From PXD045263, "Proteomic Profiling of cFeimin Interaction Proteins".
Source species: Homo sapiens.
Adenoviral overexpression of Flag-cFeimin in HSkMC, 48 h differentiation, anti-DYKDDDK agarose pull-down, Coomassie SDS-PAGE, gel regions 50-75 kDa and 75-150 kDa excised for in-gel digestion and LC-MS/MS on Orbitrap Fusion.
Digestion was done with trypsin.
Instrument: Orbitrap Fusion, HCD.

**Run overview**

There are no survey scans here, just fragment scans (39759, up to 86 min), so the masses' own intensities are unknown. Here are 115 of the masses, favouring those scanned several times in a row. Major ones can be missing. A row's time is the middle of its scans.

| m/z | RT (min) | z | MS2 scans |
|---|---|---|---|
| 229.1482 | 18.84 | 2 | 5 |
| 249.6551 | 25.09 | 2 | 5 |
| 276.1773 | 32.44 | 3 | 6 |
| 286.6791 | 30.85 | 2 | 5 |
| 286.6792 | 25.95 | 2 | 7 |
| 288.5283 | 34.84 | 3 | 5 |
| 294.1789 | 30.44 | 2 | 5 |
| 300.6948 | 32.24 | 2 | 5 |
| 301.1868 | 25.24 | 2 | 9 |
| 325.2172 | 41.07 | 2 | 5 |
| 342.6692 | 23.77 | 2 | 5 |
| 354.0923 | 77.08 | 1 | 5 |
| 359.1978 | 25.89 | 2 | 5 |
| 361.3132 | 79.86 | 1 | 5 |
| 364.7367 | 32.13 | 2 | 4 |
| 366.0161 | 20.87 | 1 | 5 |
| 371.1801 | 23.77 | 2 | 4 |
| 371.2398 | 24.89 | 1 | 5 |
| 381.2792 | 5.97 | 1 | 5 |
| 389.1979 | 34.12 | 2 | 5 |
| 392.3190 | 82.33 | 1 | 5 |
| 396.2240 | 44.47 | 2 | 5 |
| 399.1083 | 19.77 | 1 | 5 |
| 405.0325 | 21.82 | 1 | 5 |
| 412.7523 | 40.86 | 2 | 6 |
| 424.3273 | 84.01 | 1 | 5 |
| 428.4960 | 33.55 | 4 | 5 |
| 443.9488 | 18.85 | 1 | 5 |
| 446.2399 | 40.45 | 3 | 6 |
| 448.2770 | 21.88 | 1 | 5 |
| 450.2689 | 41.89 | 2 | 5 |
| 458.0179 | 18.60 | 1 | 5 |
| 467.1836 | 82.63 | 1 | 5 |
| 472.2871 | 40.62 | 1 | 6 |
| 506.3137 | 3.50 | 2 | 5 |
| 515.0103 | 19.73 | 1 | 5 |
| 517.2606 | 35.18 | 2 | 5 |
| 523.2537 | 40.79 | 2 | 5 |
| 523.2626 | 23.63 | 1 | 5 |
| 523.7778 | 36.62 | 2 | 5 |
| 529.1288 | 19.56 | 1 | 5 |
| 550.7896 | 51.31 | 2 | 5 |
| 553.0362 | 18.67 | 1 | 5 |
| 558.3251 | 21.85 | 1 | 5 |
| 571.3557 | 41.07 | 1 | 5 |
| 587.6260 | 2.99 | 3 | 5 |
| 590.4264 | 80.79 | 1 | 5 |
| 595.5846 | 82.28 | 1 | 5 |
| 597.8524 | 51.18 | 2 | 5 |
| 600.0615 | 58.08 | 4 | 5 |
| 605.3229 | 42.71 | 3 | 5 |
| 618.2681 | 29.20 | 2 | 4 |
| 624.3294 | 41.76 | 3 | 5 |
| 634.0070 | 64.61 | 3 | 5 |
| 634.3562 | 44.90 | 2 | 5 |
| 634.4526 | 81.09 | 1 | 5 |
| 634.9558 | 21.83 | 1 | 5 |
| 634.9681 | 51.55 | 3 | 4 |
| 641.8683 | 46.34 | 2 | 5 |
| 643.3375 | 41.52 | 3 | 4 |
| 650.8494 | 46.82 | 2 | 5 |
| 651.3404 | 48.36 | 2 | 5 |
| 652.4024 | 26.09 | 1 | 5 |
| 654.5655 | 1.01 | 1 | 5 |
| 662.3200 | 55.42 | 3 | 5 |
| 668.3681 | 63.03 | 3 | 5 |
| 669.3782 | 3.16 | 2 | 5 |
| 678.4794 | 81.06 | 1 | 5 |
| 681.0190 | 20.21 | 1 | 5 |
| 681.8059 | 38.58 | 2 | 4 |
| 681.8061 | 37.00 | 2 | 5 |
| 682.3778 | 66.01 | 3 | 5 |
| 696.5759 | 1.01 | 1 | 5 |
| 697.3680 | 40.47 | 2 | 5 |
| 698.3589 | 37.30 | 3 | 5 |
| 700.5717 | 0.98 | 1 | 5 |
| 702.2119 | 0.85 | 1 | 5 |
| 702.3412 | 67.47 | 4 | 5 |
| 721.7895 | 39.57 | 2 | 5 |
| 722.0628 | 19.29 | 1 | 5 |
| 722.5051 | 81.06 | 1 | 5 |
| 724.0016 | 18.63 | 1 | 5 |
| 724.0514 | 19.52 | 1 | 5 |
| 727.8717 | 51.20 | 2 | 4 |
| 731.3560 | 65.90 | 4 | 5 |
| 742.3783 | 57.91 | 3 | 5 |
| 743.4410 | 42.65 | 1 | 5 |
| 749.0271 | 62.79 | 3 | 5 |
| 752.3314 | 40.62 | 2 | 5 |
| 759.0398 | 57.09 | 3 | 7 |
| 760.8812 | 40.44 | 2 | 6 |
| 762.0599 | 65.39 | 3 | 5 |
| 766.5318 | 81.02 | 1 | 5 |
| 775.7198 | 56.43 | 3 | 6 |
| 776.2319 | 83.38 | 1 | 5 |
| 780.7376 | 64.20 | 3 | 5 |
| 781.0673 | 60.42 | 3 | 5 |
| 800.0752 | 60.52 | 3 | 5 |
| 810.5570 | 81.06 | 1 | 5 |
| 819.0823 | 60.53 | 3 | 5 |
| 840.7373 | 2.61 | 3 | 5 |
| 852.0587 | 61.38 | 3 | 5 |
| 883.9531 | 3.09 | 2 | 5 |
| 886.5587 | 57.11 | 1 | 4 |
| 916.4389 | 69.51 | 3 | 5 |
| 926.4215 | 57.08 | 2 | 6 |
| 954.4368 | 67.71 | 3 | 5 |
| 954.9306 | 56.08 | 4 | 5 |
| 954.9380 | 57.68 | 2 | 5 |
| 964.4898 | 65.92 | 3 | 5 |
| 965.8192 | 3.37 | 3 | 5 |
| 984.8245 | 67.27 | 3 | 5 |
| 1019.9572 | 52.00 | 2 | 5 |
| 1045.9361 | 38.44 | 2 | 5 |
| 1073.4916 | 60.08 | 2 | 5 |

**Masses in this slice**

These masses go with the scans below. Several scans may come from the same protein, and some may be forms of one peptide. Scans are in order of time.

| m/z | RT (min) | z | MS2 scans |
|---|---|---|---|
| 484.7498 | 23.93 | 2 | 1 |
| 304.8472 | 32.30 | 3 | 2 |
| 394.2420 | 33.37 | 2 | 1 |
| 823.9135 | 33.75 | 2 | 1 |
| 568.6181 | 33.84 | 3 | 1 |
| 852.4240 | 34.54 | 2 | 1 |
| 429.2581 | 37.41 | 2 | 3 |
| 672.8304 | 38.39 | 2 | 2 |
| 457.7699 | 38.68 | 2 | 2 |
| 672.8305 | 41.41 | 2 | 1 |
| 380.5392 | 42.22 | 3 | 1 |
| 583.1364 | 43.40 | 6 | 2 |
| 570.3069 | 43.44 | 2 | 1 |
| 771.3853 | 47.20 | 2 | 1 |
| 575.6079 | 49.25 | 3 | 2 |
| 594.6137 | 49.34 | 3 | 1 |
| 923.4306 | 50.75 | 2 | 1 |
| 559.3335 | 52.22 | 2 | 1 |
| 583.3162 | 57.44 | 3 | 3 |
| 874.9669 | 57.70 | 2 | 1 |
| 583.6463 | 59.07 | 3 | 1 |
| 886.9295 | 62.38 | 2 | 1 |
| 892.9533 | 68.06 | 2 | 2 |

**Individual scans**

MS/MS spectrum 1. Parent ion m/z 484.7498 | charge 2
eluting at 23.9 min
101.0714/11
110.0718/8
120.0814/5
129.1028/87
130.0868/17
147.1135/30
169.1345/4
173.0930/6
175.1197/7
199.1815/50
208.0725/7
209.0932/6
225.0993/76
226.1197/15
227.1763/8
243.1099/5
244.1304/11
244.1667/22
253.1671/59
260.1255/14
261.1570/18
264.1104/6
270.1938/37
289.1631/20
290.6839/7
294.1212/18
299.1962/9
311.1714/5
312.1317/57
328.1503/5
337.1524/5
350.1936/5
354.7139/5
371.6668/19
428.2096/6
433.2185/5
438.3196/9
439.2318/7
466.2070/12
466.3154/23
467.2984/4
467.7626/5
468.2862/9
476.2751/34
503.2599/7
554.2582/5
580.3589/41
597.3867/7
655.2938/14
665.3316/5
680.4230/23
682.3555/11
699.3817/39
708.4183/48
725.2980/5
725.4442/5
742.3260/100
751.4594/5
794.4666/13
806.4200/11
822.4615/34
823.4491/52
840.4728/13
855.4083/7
Possible identities:
1. LISGGHDNR	99%
Ions assigned: y7 742.3260; a2 199.1815; y2 289.1631; y7++ 371.6668; y6 655.2938; b2 227.1763; immonium H 110.0718; y1 175.1197; y8 855.4083; y8++ 428.2096; y7-NH3 725.2980; y6++ 328.1503
Probable second peptide in the scan: LRPVNQNK (2+, m/z 484.79): y1 147.1135; y2 261.1570; b2 270.1938; b4 466.3154; y4 503.2599; b5 580.3589; y6 699.3817; b6 708.4183; b7 822.4615

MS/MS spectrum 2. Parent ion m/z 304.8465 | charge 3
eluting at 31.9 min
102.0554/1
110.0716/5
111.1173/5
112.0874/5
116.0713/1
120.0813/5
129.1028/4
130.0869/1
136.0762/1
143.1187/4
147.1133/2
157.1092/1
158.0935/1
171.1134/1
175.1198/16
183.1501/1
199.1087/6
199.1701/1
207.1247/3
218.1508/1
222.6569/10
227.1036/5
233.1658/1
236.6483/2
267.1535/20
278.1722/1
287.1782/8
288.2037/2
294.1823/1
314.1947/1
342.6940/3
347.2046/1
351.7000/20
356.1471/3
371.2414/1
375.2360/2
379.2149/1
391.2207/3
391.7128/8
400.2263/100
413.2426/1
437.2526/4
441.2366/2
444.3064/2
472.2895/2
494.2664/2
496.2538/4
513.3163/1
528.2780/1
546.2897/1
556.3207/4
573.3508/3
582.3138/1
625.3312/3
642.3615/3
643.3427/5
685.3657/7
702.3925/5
Possible identities:
1. LPEEIRR	95%
Ions assigned: y6++ 400.2263; y5++ 351.7000; y6+++ 267.1535; y1 175.1198; y3++ 222.6569; y6-NH3++ 391.7128; y4++ 287.1782; y5-NH3 685.3657; internal PE-CO 199.1087; immonium R-NH3 112.0874; y5 702.3925; internal PE 227.1036; y4-NH3 556.3207; y4 573.3508; internal PEEIR 625.3312; y6-H2O++ 391.2207; y5-H2O++ 342.6940; internal PEE 356.1471; y3 444.3064; y4-H2O++ 278.1722; b5 582.3138; immonium E 102.0554; y2-NH3 314.1947; internal EEIR 528.2780; y1-NH3 158.0935; y1-H2O 157.1092; a2 183.1501

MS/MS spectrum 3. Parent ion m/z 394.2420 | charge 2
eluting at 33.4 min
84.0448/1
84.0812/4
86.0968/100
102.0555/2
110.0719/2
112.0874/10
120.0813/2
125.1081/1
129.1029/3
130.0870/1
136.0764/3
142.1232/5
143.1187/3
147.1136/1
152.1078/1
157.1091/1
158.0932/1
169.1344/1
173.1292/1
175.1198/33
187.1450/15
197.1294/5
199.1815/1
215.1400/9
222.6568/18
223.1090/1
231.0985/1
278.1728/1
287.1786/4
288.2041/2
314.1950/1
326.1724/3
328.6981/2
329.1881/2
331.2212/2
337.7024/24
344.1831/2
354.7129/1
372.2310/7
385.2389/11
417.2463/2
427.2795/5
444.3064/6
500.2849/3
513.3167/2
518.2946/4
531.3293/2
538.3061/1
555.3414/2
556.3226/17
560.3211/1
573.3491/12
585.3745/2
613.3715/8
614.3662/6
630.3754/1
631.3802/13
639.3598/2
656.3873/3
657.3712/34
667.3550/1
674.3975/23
Possible identities: no confident match

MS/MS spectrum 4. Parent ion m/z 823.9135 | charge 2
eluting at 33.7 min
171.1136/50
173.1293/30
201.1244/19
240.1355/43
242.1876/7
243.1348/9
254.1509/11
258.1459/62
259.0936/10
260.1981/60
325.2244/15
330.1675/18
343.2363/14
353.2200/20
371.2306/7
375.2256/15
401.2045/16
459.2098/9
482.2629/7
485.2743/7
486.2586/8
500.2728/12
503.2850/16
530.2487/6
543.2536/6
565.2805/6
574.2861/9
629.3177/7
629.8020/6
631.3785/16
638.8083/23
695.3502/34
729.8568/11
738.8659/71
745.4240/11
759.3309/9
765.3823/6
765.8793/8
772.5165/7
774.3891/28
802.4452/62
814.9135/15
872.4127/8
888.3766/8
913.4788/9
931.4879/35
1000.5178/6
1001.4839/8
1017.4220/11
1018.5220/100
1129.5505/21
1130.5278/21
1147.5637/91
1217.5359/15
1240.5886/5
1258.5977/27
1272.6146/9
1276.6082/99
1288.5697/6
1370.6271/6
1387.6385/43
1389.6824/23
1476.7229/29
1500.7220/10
Possible identities:
1. VASLEESEGNKQDLK	99%
Ions assigned: y9 1018.5220; y11 1276.6082; y10 1147.5637; y13++ 738.8659; b3 258.1459; y7 802.4452; y2 260.1981; b2 171.1136; b3-H2O 240.1355; b13 1387.6385; y8 931.4879; y12++ 695.3502; internal SL-CO 173.1293; y13 1476.7229; y14++ 774.3891; y11-H2O 1258.5977; y11++ 638.8083; y12 1389.6824; y10-NH3 1130.5278; y10-H2O 1129.5505; b4-H2O 353.2200; internal SL 201.1244; internal SLE 330.1675; y5 631.3785; y4 503.2850; internal ASLE 401.2045; parent-H2O++ 814.9135; y3 375.2256; a4 343.2363; b5 500.2728; y13-H2O++ 729.8568; y6 745.4240; internal EE 259.0936; b14 1500.7220; y8-H2O 913.4788; internal SLEE 459.2098; y10++ 574.2861; internal LE 243.1348; b12 1272.6146; y14-H2O++ M+1 765.8793; y4-NH3 486.2586; y2-H2O 242.1876; b5-H2O 482.2629; y4-H2O 485.2743; b4 371.2306; b6 629.3177; y10-H2O++ 565.2805; y11-H2O++ 629.8020; y14-H2O++ 765.3823; y9-H2O 1000.5178

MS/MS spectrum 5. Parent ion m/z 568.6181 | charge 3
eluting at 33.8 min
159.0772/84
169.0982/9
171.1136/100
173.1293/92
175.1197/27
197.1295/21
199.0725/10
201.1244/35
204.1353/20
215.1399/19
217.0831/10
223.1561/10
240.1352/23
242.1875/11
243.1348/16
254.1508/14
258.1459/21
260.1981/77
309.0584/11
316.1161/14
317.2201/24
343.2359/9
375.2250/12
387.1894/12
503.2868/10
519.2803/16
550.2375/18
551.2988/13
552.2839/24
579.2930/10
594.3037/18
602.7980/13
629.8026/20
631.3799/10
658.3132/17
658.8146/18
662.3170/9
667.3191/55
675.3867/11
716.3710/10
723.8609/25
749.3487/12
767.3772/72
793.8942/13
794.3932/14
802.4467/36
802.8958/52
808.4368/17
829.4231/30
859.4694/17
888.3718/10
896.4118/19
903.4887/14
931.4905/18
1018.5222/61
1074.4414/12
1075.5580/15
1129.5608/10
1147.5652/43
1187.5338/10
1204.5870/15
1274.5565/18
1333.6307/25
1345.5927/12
Possible identities:
1. VASLEE[Carbamidomethyl]SEGNKQDLK	40%
2. VASLE[Carbamidomethyl]ESEGNKQDLK	35%
3. something else	25%
The peaks do not settle the modification site.
Ions assigned (first sequence): b2 171.1136; internal SL-CO 173.1293; internal AS 159.0772; y2 260.1981; y13++ 767.3772; y9 1018.5222; y11++ 667.3191; y14++ 802.8958; y7 802.4467; internal SL 201.1244; y11 1333.6307; y12++ 723.8609; b3-H2O 240.1352; b3 258.1459; internal LE-CO 215.1399; y11-H2O++ M+1 658.8146; y8 931.4905; y11-H2O++ 658.3132; internal LE 243.1348; y10 1204.5870; y14-H2O++ M+1 794.3932; internal EE[Carbamidomethyl] 316.1161; y10++ 602.7980; y14-H2O++ 793.8942; y3 375.2250; y2-H2O 242.1875; y5 631.3799; internal SE 217.0831; internal SE-H2O 199.0725; y4 503.2868

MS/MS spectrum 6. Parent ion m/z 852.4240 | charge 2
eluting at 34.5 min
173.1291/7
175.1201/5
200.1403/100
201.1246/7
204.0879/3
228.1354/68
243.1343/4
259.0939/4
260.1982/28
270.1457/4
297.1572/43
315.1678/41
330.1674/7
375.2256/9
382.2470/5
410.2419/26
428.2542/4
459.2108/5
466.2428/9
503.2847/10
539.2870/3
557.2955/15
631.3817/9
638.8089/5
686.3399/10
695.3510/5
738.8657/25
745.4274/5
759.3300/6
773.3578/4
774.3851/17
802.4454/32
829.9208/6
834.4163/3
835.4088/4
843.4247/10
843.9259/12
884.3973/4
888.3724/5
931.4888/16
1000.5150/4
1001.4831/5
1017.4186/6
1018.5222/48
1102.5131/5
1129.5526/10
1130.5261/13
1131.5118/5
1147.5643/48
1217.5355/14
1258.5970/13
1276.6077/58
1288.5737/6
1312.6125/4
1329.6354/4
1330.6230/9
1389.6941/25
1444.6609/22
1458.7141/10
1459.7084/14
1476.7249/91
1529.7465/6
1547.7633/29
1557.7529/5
Relative to scan 4, the neutral mass is about 57.02 Da heavier. Shared peaks include scan 4's y10, y11, y11++, y12, y12++, y13, y13++ and y14++. Shifted by that mass: that scan's b2 to 228.1354, b3 to 315.1678, b4 to 428.2542, b5 to 557.2955, b6 to 686.3399.
Possible identities:
1. [Carbamidomethyl]-VASLEESEGNKQDLK	65%
2. something else	35%
Ions assigned: a2 200.1403; y13 1476.7249; b2 228.1354; y11 1276.6077; y9 1018.5222; y10 1147.5643; b3-H2O 297.1572; b3 315.1678; y7 802.4454; y14 1547.7633; y2 260.1982; b4-H2O 410.2419; y13++ 738.8657; y12 1389.6941; b13 1444.6609; y14++ 774.3851; y8 931.4888; b5 557.2955; y13-NH3 1459.7084; y11-H2O 1258.5970; parent-H2O++ M+1 843.9259; y10-H2O 1129.5526; parent-H2O++ 843.4247; y13-H2O 1458.7141; b6 686.3399; y4 503.2847; y3 375.2256; y5 631.3817; internal SL-CO 173.1291; internal SL 201.1246; internal SLE 330.1674; y14-H2O 1529.7465; y6 745.4274; internal SLEE 459.2108; b14 1557.7529; y11++ 638.8089; y12++ 695.3510; b12 1329.6354; b4 428.2542; internal EE 259.0939; b8-H2O 884.3973; internal LE 243.1343; b12-NH3 1312.6125; y9-H2O 1000.5150; b5-H2O 539.2870

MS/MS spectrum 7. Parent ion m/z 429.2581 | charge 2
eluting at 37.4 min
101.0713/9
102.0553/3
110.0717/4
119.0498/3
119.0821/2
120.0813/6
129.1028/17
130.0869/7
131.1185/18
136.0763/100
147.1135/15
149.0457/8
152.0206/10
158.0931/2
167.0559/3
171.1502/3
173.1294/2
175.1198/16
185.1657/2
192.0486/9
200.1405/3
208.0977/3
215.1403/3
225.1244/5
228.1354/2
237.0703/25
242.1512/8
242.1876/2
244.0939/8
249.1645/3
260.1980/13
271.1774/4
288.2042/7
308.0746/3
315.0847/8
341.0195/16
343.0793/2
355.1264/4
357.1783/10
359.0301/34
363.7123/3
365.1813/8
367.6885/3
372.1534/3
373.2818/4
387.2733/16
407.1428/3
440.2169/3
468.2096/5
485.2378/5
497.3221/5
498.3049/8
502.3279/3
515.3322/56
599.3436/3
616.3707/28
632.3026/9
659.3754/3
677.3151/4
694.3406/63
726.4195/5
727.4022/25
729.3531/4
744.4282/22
Possible identities:
1. LQNEILK	99%
Ions assigned: y5 616.3707; y6-NH3 727.4022; y6 744.4282; y1-H2O 129.1028; y1 147.1135; y2 260.1980; internal NEI 357.1783; immonium Q 101.0713; b2 242.1512; y1-NH3 130.0869; b4-NH3 468.2096; y6-H2O 726.4195; b2-NH3 225.1244; b4 485.2378; y3 373.2818; internal QNE 372.1534; y4 502.3279; y5-NH3 599.3436; immonium E 102.0553; y6-H2O++ 363.7123; y2-H2O 242.1876

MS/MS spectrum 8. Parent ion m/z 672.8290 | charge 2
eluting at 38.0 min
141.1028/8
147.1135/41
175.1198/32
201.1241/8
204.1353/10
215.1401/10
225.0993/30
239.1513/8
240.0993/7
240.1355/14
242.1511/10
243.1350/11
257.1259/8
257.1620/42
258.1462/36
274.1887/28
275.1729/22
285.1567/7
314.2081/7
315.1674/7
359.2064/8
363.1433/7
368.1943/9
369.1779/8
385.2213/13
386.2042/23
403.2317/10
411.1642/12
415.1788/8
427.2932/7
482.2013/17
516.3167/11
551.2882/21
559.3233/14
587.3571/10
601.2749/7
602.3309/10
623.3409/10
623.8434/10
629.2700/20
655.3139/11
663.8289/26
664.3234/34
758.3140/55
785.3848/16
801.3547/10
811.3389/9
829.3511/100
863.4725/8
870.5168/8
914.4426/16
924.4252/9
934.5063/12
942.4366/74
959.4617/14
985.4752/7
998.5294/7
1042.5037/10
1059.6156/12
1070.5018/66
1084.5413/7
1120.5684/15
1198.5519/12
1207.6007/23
Possible identities:
1. HSE[Carbamidomethyl]AFEALQQK	90%
Ions assigned: b7 829.3511; b8 942.4366; b9 1070.5018; b6 758.3140; y2-H2O 257.1620; y1 147.1135; y2-NH3 258.1462; parent-NH3++ 664.3234; b2 225.0993; parent-H2O++ 663.8289; y10 1207.6007; y3-NH3 386.2042; y2 275.1729; b5 629.2700; b4 482.2013; a8 914.4426; y9 1120.5684; y3-H2O 385.2213; y8 934.5063; b10 1198.5519; b3 411.1642; y4 516.3167; y3 403.2317; a7 801.3547; a9 1042.5037; internal LQ 242.1511; y5 587.3571; b8-H2O 924.4252; b7-H2O 811.3389; y7 863.4725; b7++ 415.1788; internal QQ 257.1259; a5 601.2749

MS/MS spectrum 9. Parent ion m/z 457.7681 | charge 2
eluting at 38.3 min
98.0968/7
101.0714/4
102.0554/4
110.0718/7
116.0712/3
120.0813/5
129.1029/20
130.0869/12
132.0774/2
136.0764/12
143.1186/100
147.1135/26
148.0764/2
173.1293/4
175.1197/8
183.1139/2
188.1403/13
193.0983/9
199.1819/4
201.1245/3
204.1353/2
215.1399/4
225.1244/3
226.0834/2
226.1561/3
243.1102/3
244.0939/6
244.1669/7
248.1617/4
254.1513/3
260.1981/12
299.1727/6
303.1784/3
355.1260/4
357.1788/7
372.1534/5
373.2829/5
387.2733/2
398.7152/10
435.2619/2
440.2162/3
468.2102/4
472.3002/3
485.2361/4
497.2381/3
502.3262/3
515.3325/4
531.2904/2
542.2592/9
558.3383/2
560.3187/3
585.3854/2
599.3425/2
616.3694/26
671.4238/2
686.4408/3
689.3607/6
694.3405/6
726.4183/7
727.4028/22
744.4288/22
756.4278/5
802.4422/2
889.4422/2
Compared with scan 7, the neutral mass is about 57.02 Da heavier. Shared peaks include scan 7's y1, y2, y3, y4, y5 and y6. Moved by the same mass: scan 7's b2 to 299.1727, b4 to 542.2592.
Possible identities:
1. [Carbamidomethyl]-LQNEILK	90%
Ions assigned: a1 143.1186; y1 147.1135; y5 616.3694; y6-NH3 727.4028; y6 744.4288; y1-H2O 129.1029; y2 260.1981; y1-NH3 130.0869; b4 542.2592; internal NEI 357.1788; y6-H2O 726.4183; internal NE 244.0939; b2 299.1727; internal QNE 372.1534; y3 373.2829; internal QNEI 485.2361; immonium E 102.0554; immonium Q 101.0714; internal QN 243.1102; y4 502.3262; internal NE-H2O 226.0834; y5-NH3 599.3425

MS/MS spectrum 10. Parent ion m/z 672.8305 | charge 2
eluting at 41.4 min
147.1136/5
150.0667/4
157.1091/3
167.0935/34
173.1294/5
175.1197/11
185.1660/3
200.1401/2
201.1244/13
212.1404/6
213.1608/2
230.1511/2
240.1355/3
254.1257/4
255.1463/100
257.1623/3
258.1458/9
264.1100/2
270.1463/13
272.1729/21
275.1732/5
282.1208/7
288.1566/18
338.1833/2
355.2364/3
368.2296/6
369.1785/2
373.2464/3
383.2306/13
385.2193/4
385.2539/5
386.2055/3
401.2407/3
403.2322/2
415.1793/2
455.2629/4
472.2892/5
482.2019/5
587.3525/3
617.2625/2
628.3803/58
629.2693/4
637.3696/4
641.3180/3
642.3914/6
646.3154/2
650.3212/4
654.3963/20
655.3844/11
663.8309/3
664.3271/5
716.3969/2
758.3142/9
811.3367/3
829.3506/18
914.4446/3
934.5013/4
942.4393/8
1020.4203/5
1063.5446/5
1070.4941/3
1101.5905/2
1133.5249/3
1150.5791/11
Same precursor as scan 8, but 3 min later. A modification may sit on another residue here, which would move the fragments between the two sites. Shared peaks include scan 8's b7++, b8, b9, y1, y2, y3, y5 and y8.
Possible identities:
1. H[Carbamidomethyl]SEAFEALQQK	50%
2. [Carbamidomethyl]-HSEAFEALQQK	40%
The peaks do not settle the modification site.
Ions assigned (first sequence): a1 167.0935; b7 829.3506; y10 1150.5791; y2-NH3 258.1458; b6 758.3142; b8 942.4393; b2 282.1208; y2 275.1732; y1 147.1136; parent-NH3++ 664.3271; y9 1063.5446; b4 482.2019; y3-H2O 385.2193; y8 934.5013; a2 254.1257; b5 629.2693; b9 1070.4941; y3-NH3 386.2055; b7-H2O 811.3367; y5 587.3525; a8 914.4446; y2-H2O 257.1623; parent-H2O++ 663.8309; y6 716.3969; y3 403.2322; b7++ 415.1793; b2-H2O 264.1100

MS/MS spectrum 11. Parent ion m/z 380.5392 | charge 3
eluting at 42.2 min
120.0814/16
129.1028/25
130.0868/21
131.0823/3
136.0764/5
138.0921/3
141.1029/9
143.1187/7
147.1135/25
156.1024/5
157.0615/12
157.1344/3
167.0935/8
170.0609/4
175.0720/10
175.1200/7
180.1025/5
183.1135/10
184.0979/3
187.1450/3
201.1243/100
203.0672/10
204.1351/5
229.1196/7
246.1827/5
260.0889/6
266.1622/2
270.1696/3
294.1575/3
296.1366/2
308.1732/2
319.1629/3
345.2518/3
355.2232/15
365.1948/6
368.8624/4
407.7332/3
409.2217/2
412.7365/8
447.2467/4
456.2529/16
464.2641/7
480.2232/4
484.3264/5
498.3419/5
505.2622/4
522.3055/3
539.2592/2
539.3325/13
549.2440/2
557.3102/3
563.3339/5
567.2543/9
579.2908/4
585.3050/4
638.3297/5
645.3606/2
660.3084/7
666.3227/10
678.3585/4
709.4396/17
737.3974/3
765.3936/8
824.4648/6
Possible identities:
1. DLSDGIH[Carbamidomethyl]VVK	90%
Ions assigned: a2 201.1243; y1-H2O 129.1028; y1 147.1135; y1-NH3 130.0868; y6 709.4396; y8++ 456.2529; y6++ 355.2232; y4 539.3325; internal SD-CO 175.0720; internal SD 203.0672; y7++ 412.7365; internal GIH[Carbamidomethyl]V 464.2641; b2 229.1196; y7 824.4648; internal SDG 260.0889; internal GIH[Carbamidomethyl] 365.1948; y2 246.1827; y8-H2O++ 447.2467; internal DGIH[Carbamidomethyl] 480.2232; internal H[Carbamidomethyl]V 294.1575; y3 345.2518; y4++ 270.1696; y4-NH3 522.3055; internal IH[Carbamidomethyl] 308.1732; internal H[Carbamidomethyl]V-CO 266.1622

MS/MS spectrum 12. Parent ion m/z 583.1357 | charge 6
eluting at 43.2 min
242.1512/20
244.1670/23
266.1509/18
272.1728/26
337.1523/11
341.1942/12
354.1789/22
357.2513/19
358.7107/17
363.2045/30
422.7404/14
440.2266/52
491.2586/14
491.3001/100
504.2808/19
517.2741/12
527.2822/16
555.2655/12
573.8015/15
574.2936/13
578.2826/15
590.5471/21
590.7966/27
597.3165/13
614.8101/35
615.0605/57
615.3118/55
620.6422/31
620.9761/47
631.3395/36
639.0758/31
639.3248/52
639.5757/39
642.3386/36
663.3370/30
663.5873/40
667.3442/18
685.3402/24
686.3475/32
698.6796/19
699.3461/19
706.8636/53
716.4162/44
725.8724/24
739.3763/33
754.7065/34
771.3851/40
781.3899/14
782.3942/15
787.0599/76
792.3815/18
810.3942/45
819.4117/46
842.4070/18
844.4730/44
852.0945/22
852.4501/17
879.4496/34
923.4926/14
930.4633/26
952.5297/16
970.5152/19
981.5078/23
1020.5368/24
Possible identities:
1. KPPPAPQQPPPPPAPHPQQHPQQHPQNQAHGK	90%
Ions assigned: b5 491.3001; y21+++ 787.0599; y8++ 440.2266; y16+++ M+1 620.9761; y22+++ 819.4117; b8 844.4730; b7 716.4162; y8 879.4496; y20+++ 754.7065; y16+++ 620.6422; internal PPPA 363.2045; y16++ 930.4633; y12++ 685.3402; internal PQQ 354.1789; y18+++ 698.6796; internal PPA 266.1509; b7++ 358.7107; y7 782.3942; b8++ 422.7404; internal PPPAPH 597.3165; y3 341.1942

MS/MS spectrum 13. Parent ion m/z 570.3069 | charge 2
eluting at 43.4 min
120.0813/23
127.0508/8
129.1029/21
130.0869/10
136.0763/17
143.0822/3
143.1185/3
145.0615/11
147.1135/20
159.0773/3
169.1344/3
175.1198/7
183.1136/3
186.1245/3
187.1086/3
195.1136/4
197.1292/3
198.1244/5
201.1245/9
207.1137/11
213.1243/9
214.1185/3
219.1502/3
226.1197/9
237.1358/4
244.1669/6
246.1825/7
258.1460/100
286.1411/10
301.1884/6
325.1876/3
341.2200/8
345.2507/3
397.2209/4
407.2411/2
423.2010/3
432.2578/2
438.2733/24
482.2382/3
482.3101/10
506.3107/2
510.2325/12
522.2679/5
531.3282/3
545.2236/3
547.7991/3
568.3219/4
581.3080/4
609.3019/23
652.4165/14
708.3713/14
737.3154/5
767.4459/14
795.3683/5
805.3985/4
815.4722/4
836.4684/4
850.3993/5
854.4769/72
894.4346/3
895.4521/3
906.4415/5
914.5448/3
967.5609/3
Same neutral mass as scan 11, at another charge. A modification may sit on another residue here, which would move the fragments between the two sites. Recurring here: that scan's y1, y2 and y3.
Possible identities:
1. [Carbamidomethyl]-DLSDGIHVVK	60%
2. D[Carbamidomethyl]LSDGIHVVK	25%
The peaks do not settle the modification site.
Ions assigned (first sequence): a2 258.1460; y8 854.4769; y1-H2O 129.1029; y1 147.1135; y6 652.4165; y7 767.4459; a1 145.0615; y4 482.3101; y1-NH3 130.0869; b2 286.1411; internal LS 201.1245; y2 246.1825; b7 795.3683; internal HV 237.1358; y8-H2O 836.4684; internal LS-H2O 183.1136; y3 345.2507; b8 894.4346; internal DGIH 423.2010; b5 545.2236; y9 967.5609; internal GIHV 407.2411

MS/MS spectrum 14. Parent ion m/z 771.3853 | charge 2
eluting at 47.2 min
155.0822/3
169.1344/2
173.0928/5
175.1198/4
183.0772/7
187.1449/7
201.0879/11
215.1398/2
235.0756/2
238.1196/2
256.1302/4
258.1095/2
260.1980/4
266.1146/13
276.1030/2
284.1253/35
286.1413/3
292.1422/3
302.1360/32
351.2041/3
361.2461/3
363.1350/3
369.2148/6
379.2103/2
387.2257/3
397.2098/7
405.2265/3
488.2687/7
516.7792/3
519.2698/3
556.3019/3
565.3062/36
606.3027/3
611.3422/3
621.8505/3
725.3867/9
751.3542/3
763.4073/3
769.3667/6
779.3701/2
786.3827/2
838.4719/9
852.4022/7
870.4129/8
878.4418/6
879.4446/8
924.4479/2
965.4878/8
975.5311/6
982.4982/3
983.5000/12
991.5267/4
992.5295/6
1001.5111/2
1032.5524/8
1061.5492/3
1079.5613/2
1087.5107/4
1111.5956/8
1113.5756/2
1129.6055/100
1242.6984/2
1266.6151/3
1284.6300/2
Possible identities:
1. LQHVEDGVLSM[Oxidation]QVA	60%
2. something else	40%
Ions assigned: b8 878.4418; b9 991.5267; y7 763.4073; b3 379.2103; b7 779.3701

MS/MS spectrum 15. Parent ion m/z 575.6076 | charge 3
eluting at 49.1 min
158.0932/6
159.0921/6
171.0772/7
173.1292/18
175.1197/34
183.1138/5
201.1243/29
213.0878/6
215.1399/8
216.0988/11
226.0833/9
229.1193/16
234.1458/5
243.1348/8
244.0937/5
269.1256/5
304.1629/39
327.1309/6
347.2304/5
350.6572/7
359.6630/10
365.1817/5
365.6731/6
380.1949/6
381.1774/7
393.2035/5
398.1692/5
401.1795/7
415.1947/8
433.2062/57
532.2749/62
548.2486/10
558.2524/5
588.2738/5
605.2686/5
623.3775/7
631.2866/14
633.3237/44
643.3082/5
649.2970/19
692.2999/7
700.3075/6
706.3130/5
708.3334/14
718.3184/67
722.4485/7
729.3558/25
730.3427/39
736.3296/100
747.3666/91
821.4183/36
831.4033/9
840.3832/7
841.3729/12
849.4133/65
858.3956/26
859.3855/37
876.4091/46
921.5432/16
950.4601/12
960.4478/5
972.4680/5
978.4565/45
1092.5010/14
Possible identities:
1. ERDFTSLENTVEER	99%
Ions assigned: b6 736.3296; y6 747.3666; b6-H2O 718.3184; b7 849.4133; y4 532.2749; y3 433.2062; y7 876.4091; b8 978.4565; y5 633.3237; y6-NH3 730.3427; y2 304.1629; y7-NH3 859.3855; a7 821.4183; y1 175.1197; internal SL 201.1243; y7-H2O 858.3956; y6-H2O 729.3558; b5 649.2970; internal SL-CO 173.1292; internal VE 229.1193; b9 1092.5010; b5-H2O 631.2866; a6 708.3334; a8 950.4601; internal NT 216.0988; b4 548.2486; b6-H2O++ 359.6630; b7-H2O 831.4033; internal EN-H2O 226.0833; y3-H2O 415.1947; internal LE-CO 215.1399; internal LE 243.1348; b3 401.1795; y1-NH3 158.0932; y6-NH3++ 365.6731; y6-H2O++ 365.1817; b2-NH3 269.1256; b8-H2O 960.4478; y8-NH3 972.4680; internal SL-H2O 183.1138; internal EN 244.0937; b10-H2O++ 588.2738

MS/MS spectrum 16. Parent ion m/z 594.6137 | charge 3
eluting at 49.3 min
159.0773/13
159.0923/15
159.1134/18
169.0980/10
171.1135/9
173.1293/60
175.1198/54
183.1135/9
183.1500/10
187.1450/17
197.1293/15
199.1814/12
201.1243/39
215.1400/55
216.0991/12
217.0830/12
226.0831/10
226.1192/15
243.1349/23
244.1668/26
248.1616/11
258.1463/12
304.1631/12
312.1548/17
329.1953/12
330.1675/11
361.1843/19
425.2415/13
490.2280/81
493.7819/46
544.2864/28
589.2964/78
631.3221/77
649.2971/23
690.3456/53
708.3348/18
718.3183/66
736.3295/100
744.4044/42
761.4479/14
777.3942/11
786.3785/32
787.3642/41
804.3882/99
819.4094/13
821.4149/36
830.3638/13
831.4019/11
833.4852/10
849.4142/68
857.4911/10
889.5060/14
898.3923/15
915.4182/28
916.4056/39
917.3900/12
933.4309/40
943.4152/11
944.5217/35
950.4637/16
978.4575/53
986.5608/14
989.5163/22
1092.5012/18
Relative to scan 15, this peptide measures about 57.02 Da heavier. Recurring here: scan 15's b5, b6, b7, b8, b9 and y1. Moved by the same mass: that scan's y2 to 361.1843, y3 to 490.2280, y4 to 589.2964, y5 to 690.3456, y6 to 804.3882.
Possible identities:
1. ERDFTSLENTVEE[Carbamidomethyl]R	50%
2. ERDFTSLENTVE[Carbamidomethyl]ER	25%
3. something else	25%
The peaks do not settle the modification site.
Ions assigned (first sequence): b6 736.3295; y6 804.3882; y3 490.2280; y4 589.2964; b7 849.4142; b6-H2O 718.3183; internal SL-CO 173.1293; internal LE-CO 215.1400; y1 175.1198; b8 978.4575; y5 690.3456; y6-NH3 787.3642; y7 933.4309; y7-NH3 916.4056; internal SL 201.1243; a7 821.4149; y6-H2O 786.3785; y7-H2O 915.4182; b5 649.2971; internal LE 243.1349; y2 361.1843; b9 1092.5012; a6 708.3348; internal SLE-H2O 312.1548; a8 950.4637; internal NT 216.0991; b7-H2O 831.4019; internal SLE 330.1675; internal SL-H2O 183.1135

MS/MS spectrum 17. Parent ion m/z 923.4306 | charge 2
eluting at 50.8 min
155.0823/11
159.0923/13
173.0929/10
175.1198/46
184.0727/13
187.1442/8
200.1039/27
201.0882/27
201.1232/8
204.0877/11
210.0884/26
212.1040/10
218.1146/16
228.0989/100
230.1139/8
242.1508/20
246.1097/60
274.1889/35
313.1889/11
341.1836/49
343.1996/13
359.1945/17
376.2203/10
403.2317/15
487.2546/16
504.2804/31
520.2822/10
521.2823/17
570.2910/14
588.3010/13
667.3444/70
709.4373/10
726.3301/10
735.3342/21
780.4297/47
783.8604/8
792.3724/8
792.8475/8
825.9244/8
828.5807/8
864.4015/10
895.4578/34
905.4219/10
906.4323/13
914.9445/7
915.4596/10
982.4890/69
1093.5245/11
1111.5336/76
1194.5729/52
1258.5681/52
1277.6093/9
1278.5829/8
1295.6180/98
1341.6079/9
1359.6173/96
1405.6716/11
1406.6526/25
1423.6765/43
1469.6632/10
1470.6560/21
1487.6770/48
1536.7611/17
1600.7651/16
Possible identities:
1. [Carbamidomethyl]-STLQTM[Oxidation]ESDIYTEVR	70%
2. something else	30%
Ions assigned: b2-H2O 228.0989; y11-CH4SO 1295.6180; y11 1359.6173; y9 1111.5336; y5 667.3444; y8 982.4890; b2 246.1097; y10 1258.5681; y10-CH4SO 1194.5729; b3-H2O 341.1836; y12 1487.6770; y6 780.4297; y1 175.1198; y12-CH4SO 1423.6765; y2 274.1889; y7 895.4578; y4 504.2804; y12-NH3 1470.6560; b6 735.3342; internal LQ 242.1508; b3 359.1945; y13-CH4SO 1536.7611; y13 1600.7651; b4 487.2546; a2 218.1146; y3 403.2317; b5-H2O 570.2910; b5 588.3010; internal TLQ 343.1996; y9-H2O 1093.5245; y12-H2O 1469.6632; internal QT-H2O 212.1040; y11-H2O 1341.6079; y13-NH3++ 792.3724; internal QT 230.1139

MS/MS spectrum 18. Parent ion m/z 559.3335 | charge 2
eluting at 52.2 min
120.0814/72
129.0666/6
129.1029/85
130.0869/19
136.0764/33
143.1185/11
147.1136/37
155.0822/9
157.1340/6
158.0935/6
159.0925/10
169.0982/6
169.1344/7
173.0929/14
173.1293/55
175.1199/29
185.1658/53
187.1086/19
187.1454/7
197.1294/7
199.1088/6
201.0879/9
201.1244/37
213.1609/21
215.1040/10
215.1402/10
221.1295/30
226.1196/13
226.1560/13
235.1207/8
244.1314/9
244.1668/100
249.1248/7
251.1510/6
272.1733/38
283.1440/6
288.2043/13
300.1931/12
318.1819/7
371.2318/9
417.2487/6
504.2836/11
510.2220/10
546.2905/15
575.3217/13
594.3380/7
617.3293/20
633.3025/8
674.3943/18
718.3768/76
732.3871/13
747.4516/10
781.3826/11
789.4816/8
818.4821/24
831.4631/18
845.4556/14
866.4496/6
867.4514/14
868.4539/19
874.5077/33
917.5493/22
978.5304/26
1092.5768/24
Possible identities:
1. SIVAFLKDPK	99%
Ions assigned: y2 244.1668; y1-H2O 129.1029; immonium F 120.0814; a2 173.1293; y1 147.1136; b2 201.1244; b8 874.5077; y7 818.4821; y8 917.5493; y1-NH3 130.0869; y2-H2O 226.1560; b3 300.1931; internal FLKD 504.2836; b4 371.2318; internal VAF 318.1819

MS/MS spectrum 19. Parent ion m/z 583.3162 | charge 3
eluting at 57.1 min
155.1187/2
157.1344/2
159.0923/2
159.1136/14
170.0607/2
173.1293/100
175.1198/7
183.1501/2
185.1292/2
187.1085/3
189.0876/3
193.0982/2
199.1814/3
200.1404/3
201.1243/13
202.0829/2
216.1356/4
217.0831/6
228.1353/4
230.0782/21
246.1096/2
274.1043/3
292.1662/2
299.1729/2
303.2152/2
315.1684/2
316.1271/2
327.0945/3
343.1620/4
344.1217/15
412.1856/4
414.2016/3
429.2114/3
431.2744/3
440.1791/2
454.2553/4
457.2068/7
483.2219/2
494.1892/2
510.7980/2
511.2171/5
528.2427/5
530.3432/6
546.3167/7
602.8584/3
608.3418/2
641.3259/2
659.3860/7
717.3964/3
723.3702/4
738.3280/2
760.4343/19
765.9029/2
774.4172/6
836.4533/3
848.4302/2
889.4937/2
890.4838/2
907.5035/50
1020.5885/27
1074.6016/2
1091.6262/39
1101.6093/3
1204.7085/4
Possible identities:
1. SINDNIAIFTEVQKR	99%
Ions assigned: a2 173.1293; y7 907.5035; y9 1091.6262; y8 1020.5885; internal ND 230.0782; y6 760.4343; internal NDN 344.1217; b2 201.1243; internal INDN 457.2068; y5 659.3860; y9++ 546.3167; y1 175.1198; y4 530.3432; y13++ 774.4172; y10 1204.7085; internal IN 228.1353; y7++ 454.2553; internal IND 343.1620; b4-H2O 412.1856; internal DNIA 414.2016; y3 431.2744; y12++ 717.3964; y10++ 602.8584; internal IN-CO 200.1404; internal NIA 299.1729; y13-NH3++ 765.9029; y8++ 510.7980; y7-NH3 890.4838; internal IA-CO 157.1344; b3 315.1684; internal IA 185.1292; y9-NH3 1074.6016; y7-H2O 889.4937; internal ND-CO 202.0829; y2 303.2152

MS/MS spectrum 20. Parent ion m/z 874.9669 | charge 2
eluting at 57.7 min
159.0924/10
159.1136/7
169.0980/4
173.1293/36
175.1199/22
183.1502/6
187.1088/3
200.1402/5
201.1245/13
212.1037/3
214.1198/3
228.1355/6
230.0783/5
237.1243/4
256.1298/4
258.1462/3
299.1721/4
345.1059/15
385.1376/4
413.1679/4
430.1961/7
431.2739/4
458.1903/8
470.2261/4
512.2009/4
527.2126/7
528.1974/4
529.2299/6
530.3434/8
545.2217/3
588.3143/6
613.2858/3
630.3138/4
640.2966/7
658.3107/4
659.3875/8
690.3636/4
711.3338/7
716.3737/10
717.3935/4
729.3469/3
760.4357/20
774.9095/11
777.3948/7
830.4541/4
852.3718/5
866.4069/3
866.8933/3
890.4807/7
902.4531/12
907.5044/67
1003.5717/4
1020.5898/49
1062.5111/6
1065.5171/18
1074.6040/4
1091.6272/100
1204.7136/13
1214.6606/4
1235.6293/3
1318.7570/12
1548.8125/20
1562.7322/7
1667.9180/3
Against scan 19, the neutral mass is about 0.99 Da heavier. The peaks in common include scan 19's y4, y5, y6, y7, y8, y9, y10 and y12++. Shifted by that mass, divided by the ion's charge: scan 19's y13++ to 774.9095.
Possible identities:
1. SIN[Deamidated]DNIAIFTEVQKR	98%
Ions assigned: y9 1091.6272; y7 907.5044; y8 1020.5898; a2 173.1293; y1 175.1199; y6 760.4357; y13 1548.8125; internal N[Deamidated]DN 345.1059; b2 201.1245; y10 1204.7136; y11 1318.7570; y13++ 774.9095; y4 530.3434; internal IN[Deamidated]DN 458.1903; y5 659.3875; y7-NH3 890.4807; b7-H2O 711.3338; b5-H2O 527.2126; b6-H2O 640.2966; internal NI 228.1355; internal NI-CO 200.1402; internal DN 230.0783; y12++ 717.3935; y3 431.2739; a6 630.3138; b5-NH3 528.1974; y8-NH3 1003.5717; b6 658.3107; internal NIA 299.1721; b4-H2O 413.1679; y9-NH3 1074.6040; b5 545.2217; b7 729.3469

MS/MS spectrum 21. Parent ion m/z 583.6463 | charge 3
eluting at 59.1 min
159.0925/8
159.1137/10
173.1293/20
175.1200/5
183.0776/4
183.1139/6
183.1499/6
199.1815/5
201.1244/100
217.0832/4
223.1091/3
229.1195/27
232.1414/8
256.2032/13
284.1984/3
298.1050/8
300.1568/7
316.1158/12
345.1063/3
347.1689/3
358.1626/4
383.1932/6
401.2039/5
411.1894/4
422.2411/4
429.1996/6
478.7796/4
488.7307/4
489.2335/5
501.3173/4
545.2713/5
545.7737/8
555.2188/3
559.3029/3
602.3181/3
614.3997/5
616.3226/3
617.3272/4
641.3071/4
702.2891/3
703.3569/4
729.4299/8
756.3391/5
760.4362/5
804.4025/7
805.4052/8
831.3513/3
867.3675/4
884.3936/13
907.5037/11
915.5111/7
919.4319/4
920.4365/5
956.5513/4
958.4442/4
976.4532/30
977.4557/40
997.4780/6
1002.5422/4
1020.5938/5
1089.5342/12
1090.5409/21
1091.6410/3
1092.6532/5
Same neutral mass as scan 20, at another charge. A modification may sit on another residue here, which would move the fragments between the two sites. Shared peaks include scan 20's b2, y1, y6, y7 and y8.
Possible identities:
1. SINDN[Deamidated]IAIFTEVQKR	55%
2. SIN[Deamidated]DNIAIFTEVQKR	25%
3. SINDNIAIFTEVQKR with an M+1 precursor	15%
Ions assigned (first sequence): b2 201.1244; b10 1090.5409; a2 173.1293; y7 907.5037; internal N[Deamidated]IA 300.1568; b2-H2O 183.1139; y8 1020.5938; y6 760.4362; y1 175.1200; internal NDN[Deamidated] 345.1063

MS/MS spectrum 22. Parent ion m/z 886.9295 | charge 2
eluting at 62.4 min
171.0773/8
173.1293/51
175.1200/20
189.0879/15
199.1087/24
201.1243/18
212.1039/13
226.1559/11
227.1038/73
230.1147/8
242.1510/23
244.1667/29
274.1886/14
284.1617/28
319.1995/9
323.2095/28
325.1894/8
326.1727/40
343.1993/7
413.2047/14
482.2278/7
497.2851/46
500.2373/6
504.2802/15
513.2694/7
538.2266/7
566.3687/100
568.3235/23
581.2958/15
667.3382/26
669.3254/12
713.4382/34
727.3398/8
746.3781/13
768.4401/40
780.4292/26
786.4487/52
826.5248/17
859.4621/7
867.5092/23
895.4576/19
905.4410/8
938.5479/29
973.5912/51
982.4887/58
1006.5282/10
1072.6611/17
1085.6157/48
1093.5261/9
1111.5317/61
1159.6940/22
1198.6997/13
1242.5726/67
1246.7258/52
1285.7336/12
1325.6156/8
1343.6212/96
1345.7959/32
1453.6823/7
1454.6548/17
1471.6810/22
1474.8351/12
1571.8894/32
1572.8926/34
Possible identities:
1. STLQTMESDIYTEVR	90%
Ions assigned: y11 1343.6212; y10 1242.5726; y9 1111.5317; y8 982.4887; b3-H2O 284.1617; y5 667.3382; y6 780.4292; y12 1471.6810; y1 175.1200; y7 895.4576; y12-NH3 1454.6548; b2 189.0879; y4 504.2802; y2 274.1886; b4-NH3 413.2047; y9-H2O 1093.5261; internal TLQ-H2O 325.1894; y11-H2O 1325.6156; y12-H2O++ 727.3398; b2-H2O 171.0773; y12-H2O 1453.6823; internal TLQ 343.1993; b5-H2O 513.2694

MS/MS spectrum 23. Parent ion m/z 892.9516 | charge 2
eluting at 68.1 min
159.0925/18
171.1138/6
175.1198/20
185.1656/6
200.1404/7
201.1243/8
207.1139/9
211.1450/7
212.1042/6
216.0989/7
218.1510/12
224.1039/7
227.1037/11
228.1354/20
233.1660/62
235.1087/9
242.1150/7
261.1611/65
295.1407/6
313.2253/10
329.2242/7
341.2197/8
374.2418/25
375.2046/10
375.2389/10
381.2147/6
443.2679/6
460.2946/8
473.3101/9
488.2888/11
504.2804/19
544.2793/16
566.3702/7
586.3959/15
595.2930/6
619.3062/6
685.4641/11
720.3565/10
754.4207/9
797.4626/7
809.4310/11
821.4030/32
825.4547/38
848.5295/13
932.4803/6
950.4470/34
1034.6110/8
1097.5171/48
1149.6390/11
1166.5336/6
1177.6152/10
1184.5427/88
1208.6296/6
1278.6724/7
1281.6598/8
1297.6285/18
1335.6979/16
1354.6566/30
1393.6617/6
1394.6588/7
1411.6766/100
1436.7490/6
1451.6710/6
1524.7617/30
Possible identities: unassigned

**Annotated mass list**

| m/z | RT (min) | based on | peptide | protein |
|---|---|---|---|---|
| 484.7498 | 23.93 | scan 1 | LISGGHDNR | WDR43 |
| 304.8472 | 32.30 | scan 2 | LPEEIRR | CKAP4 (or a close relative) |
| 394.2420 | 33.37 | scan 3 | no label | - |
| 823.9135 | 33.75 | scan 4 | VASLEESEGNKQDLK | CKAP4 |
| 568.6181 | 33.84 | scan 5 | VASLEE[Carbamidomethyl]SEGNKQDLK (only a guess) | CKAP4, if the peptide is right |
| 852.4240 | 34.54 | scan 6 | [Carbamidomethyl]-VASLEESEGNKQDLK (uncertain) | CKAP4, if the peptide is right |
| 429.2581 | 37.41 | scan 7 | LQNEILK | CKAP4 |
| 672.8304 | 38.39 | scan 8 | HSE[Carbamidomethyl]AFEALQQK | CKAP4 |
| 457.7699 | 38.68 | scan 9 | [Carbamidomethyl]-LQNEILK | CKAP4 |
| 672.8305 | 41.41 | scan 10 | H[Carbamidomethyl]SEAFEALQQK (site uncertain) | CKAP4 |
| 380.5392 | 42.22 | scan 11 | DLSDGIH[Carbamidomethyl]VVK | CKAP4 |
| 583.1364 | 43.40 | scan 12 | KPPPAPQQPPPPPAPHPQQHPQQHPQNQAHGK | CKAP4 |
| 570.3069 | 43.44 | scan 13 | [Carbamidomethyl]-DLSDGIHVVK (site uncertain) | CKAP4 |
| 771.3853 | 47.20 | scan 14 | LQHVEDGVLSM[Oxidation]QVA (uncertain) | CKAP4, if the peptide is right |
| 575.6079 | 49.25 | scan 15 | ERDFTSLENTVEER | CKAP4 |
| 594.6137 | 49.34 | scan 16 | ERDFTSLENTVEE[Carbamidomethyl]R (uncertain) | CKAP4, if the peptide is right |
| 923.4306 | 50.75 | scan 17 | [Carbamidomethyl]-STLQTM[Oxidation]ESDIYTEVR (uncertain) | CKAP4, if the peptide is right |
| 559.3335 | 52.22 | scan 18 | SIVAFLKDPK | PDIA5 |
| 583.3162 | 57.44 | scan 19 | SINDNIAIFTEVQKR | CKAP4 |
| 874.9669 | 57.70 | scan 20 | SIN[Deamidated]DNIAIFTEVQKR | CKAP4 |
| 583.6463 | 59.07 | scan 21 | SINDN[Deamidated]IAIFTEVQKR (modification uncertain) | CKAP4 |
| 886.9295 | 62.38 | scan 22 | STLQTMESDIYTEVR | CKAP4 |
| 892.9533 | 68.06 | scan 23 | no label | - |

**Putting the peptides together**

- Scans 2, 4, 7, 8, 9, 10, 11, 12, 13, 15, 19, 20, 21 and 22: 9 peptides of Cytoskeleton-associated protein 4 (CKAP4, Q07065). These scans cover residues 35-66, 207-223, 227-240, 247-261, 273-287, 312-326, 366-372 and 395-405 of its 602 residues. 1 of the peptides could also come from a close relative. Scans 5, 6, 14, 16 and 17 may belong here too.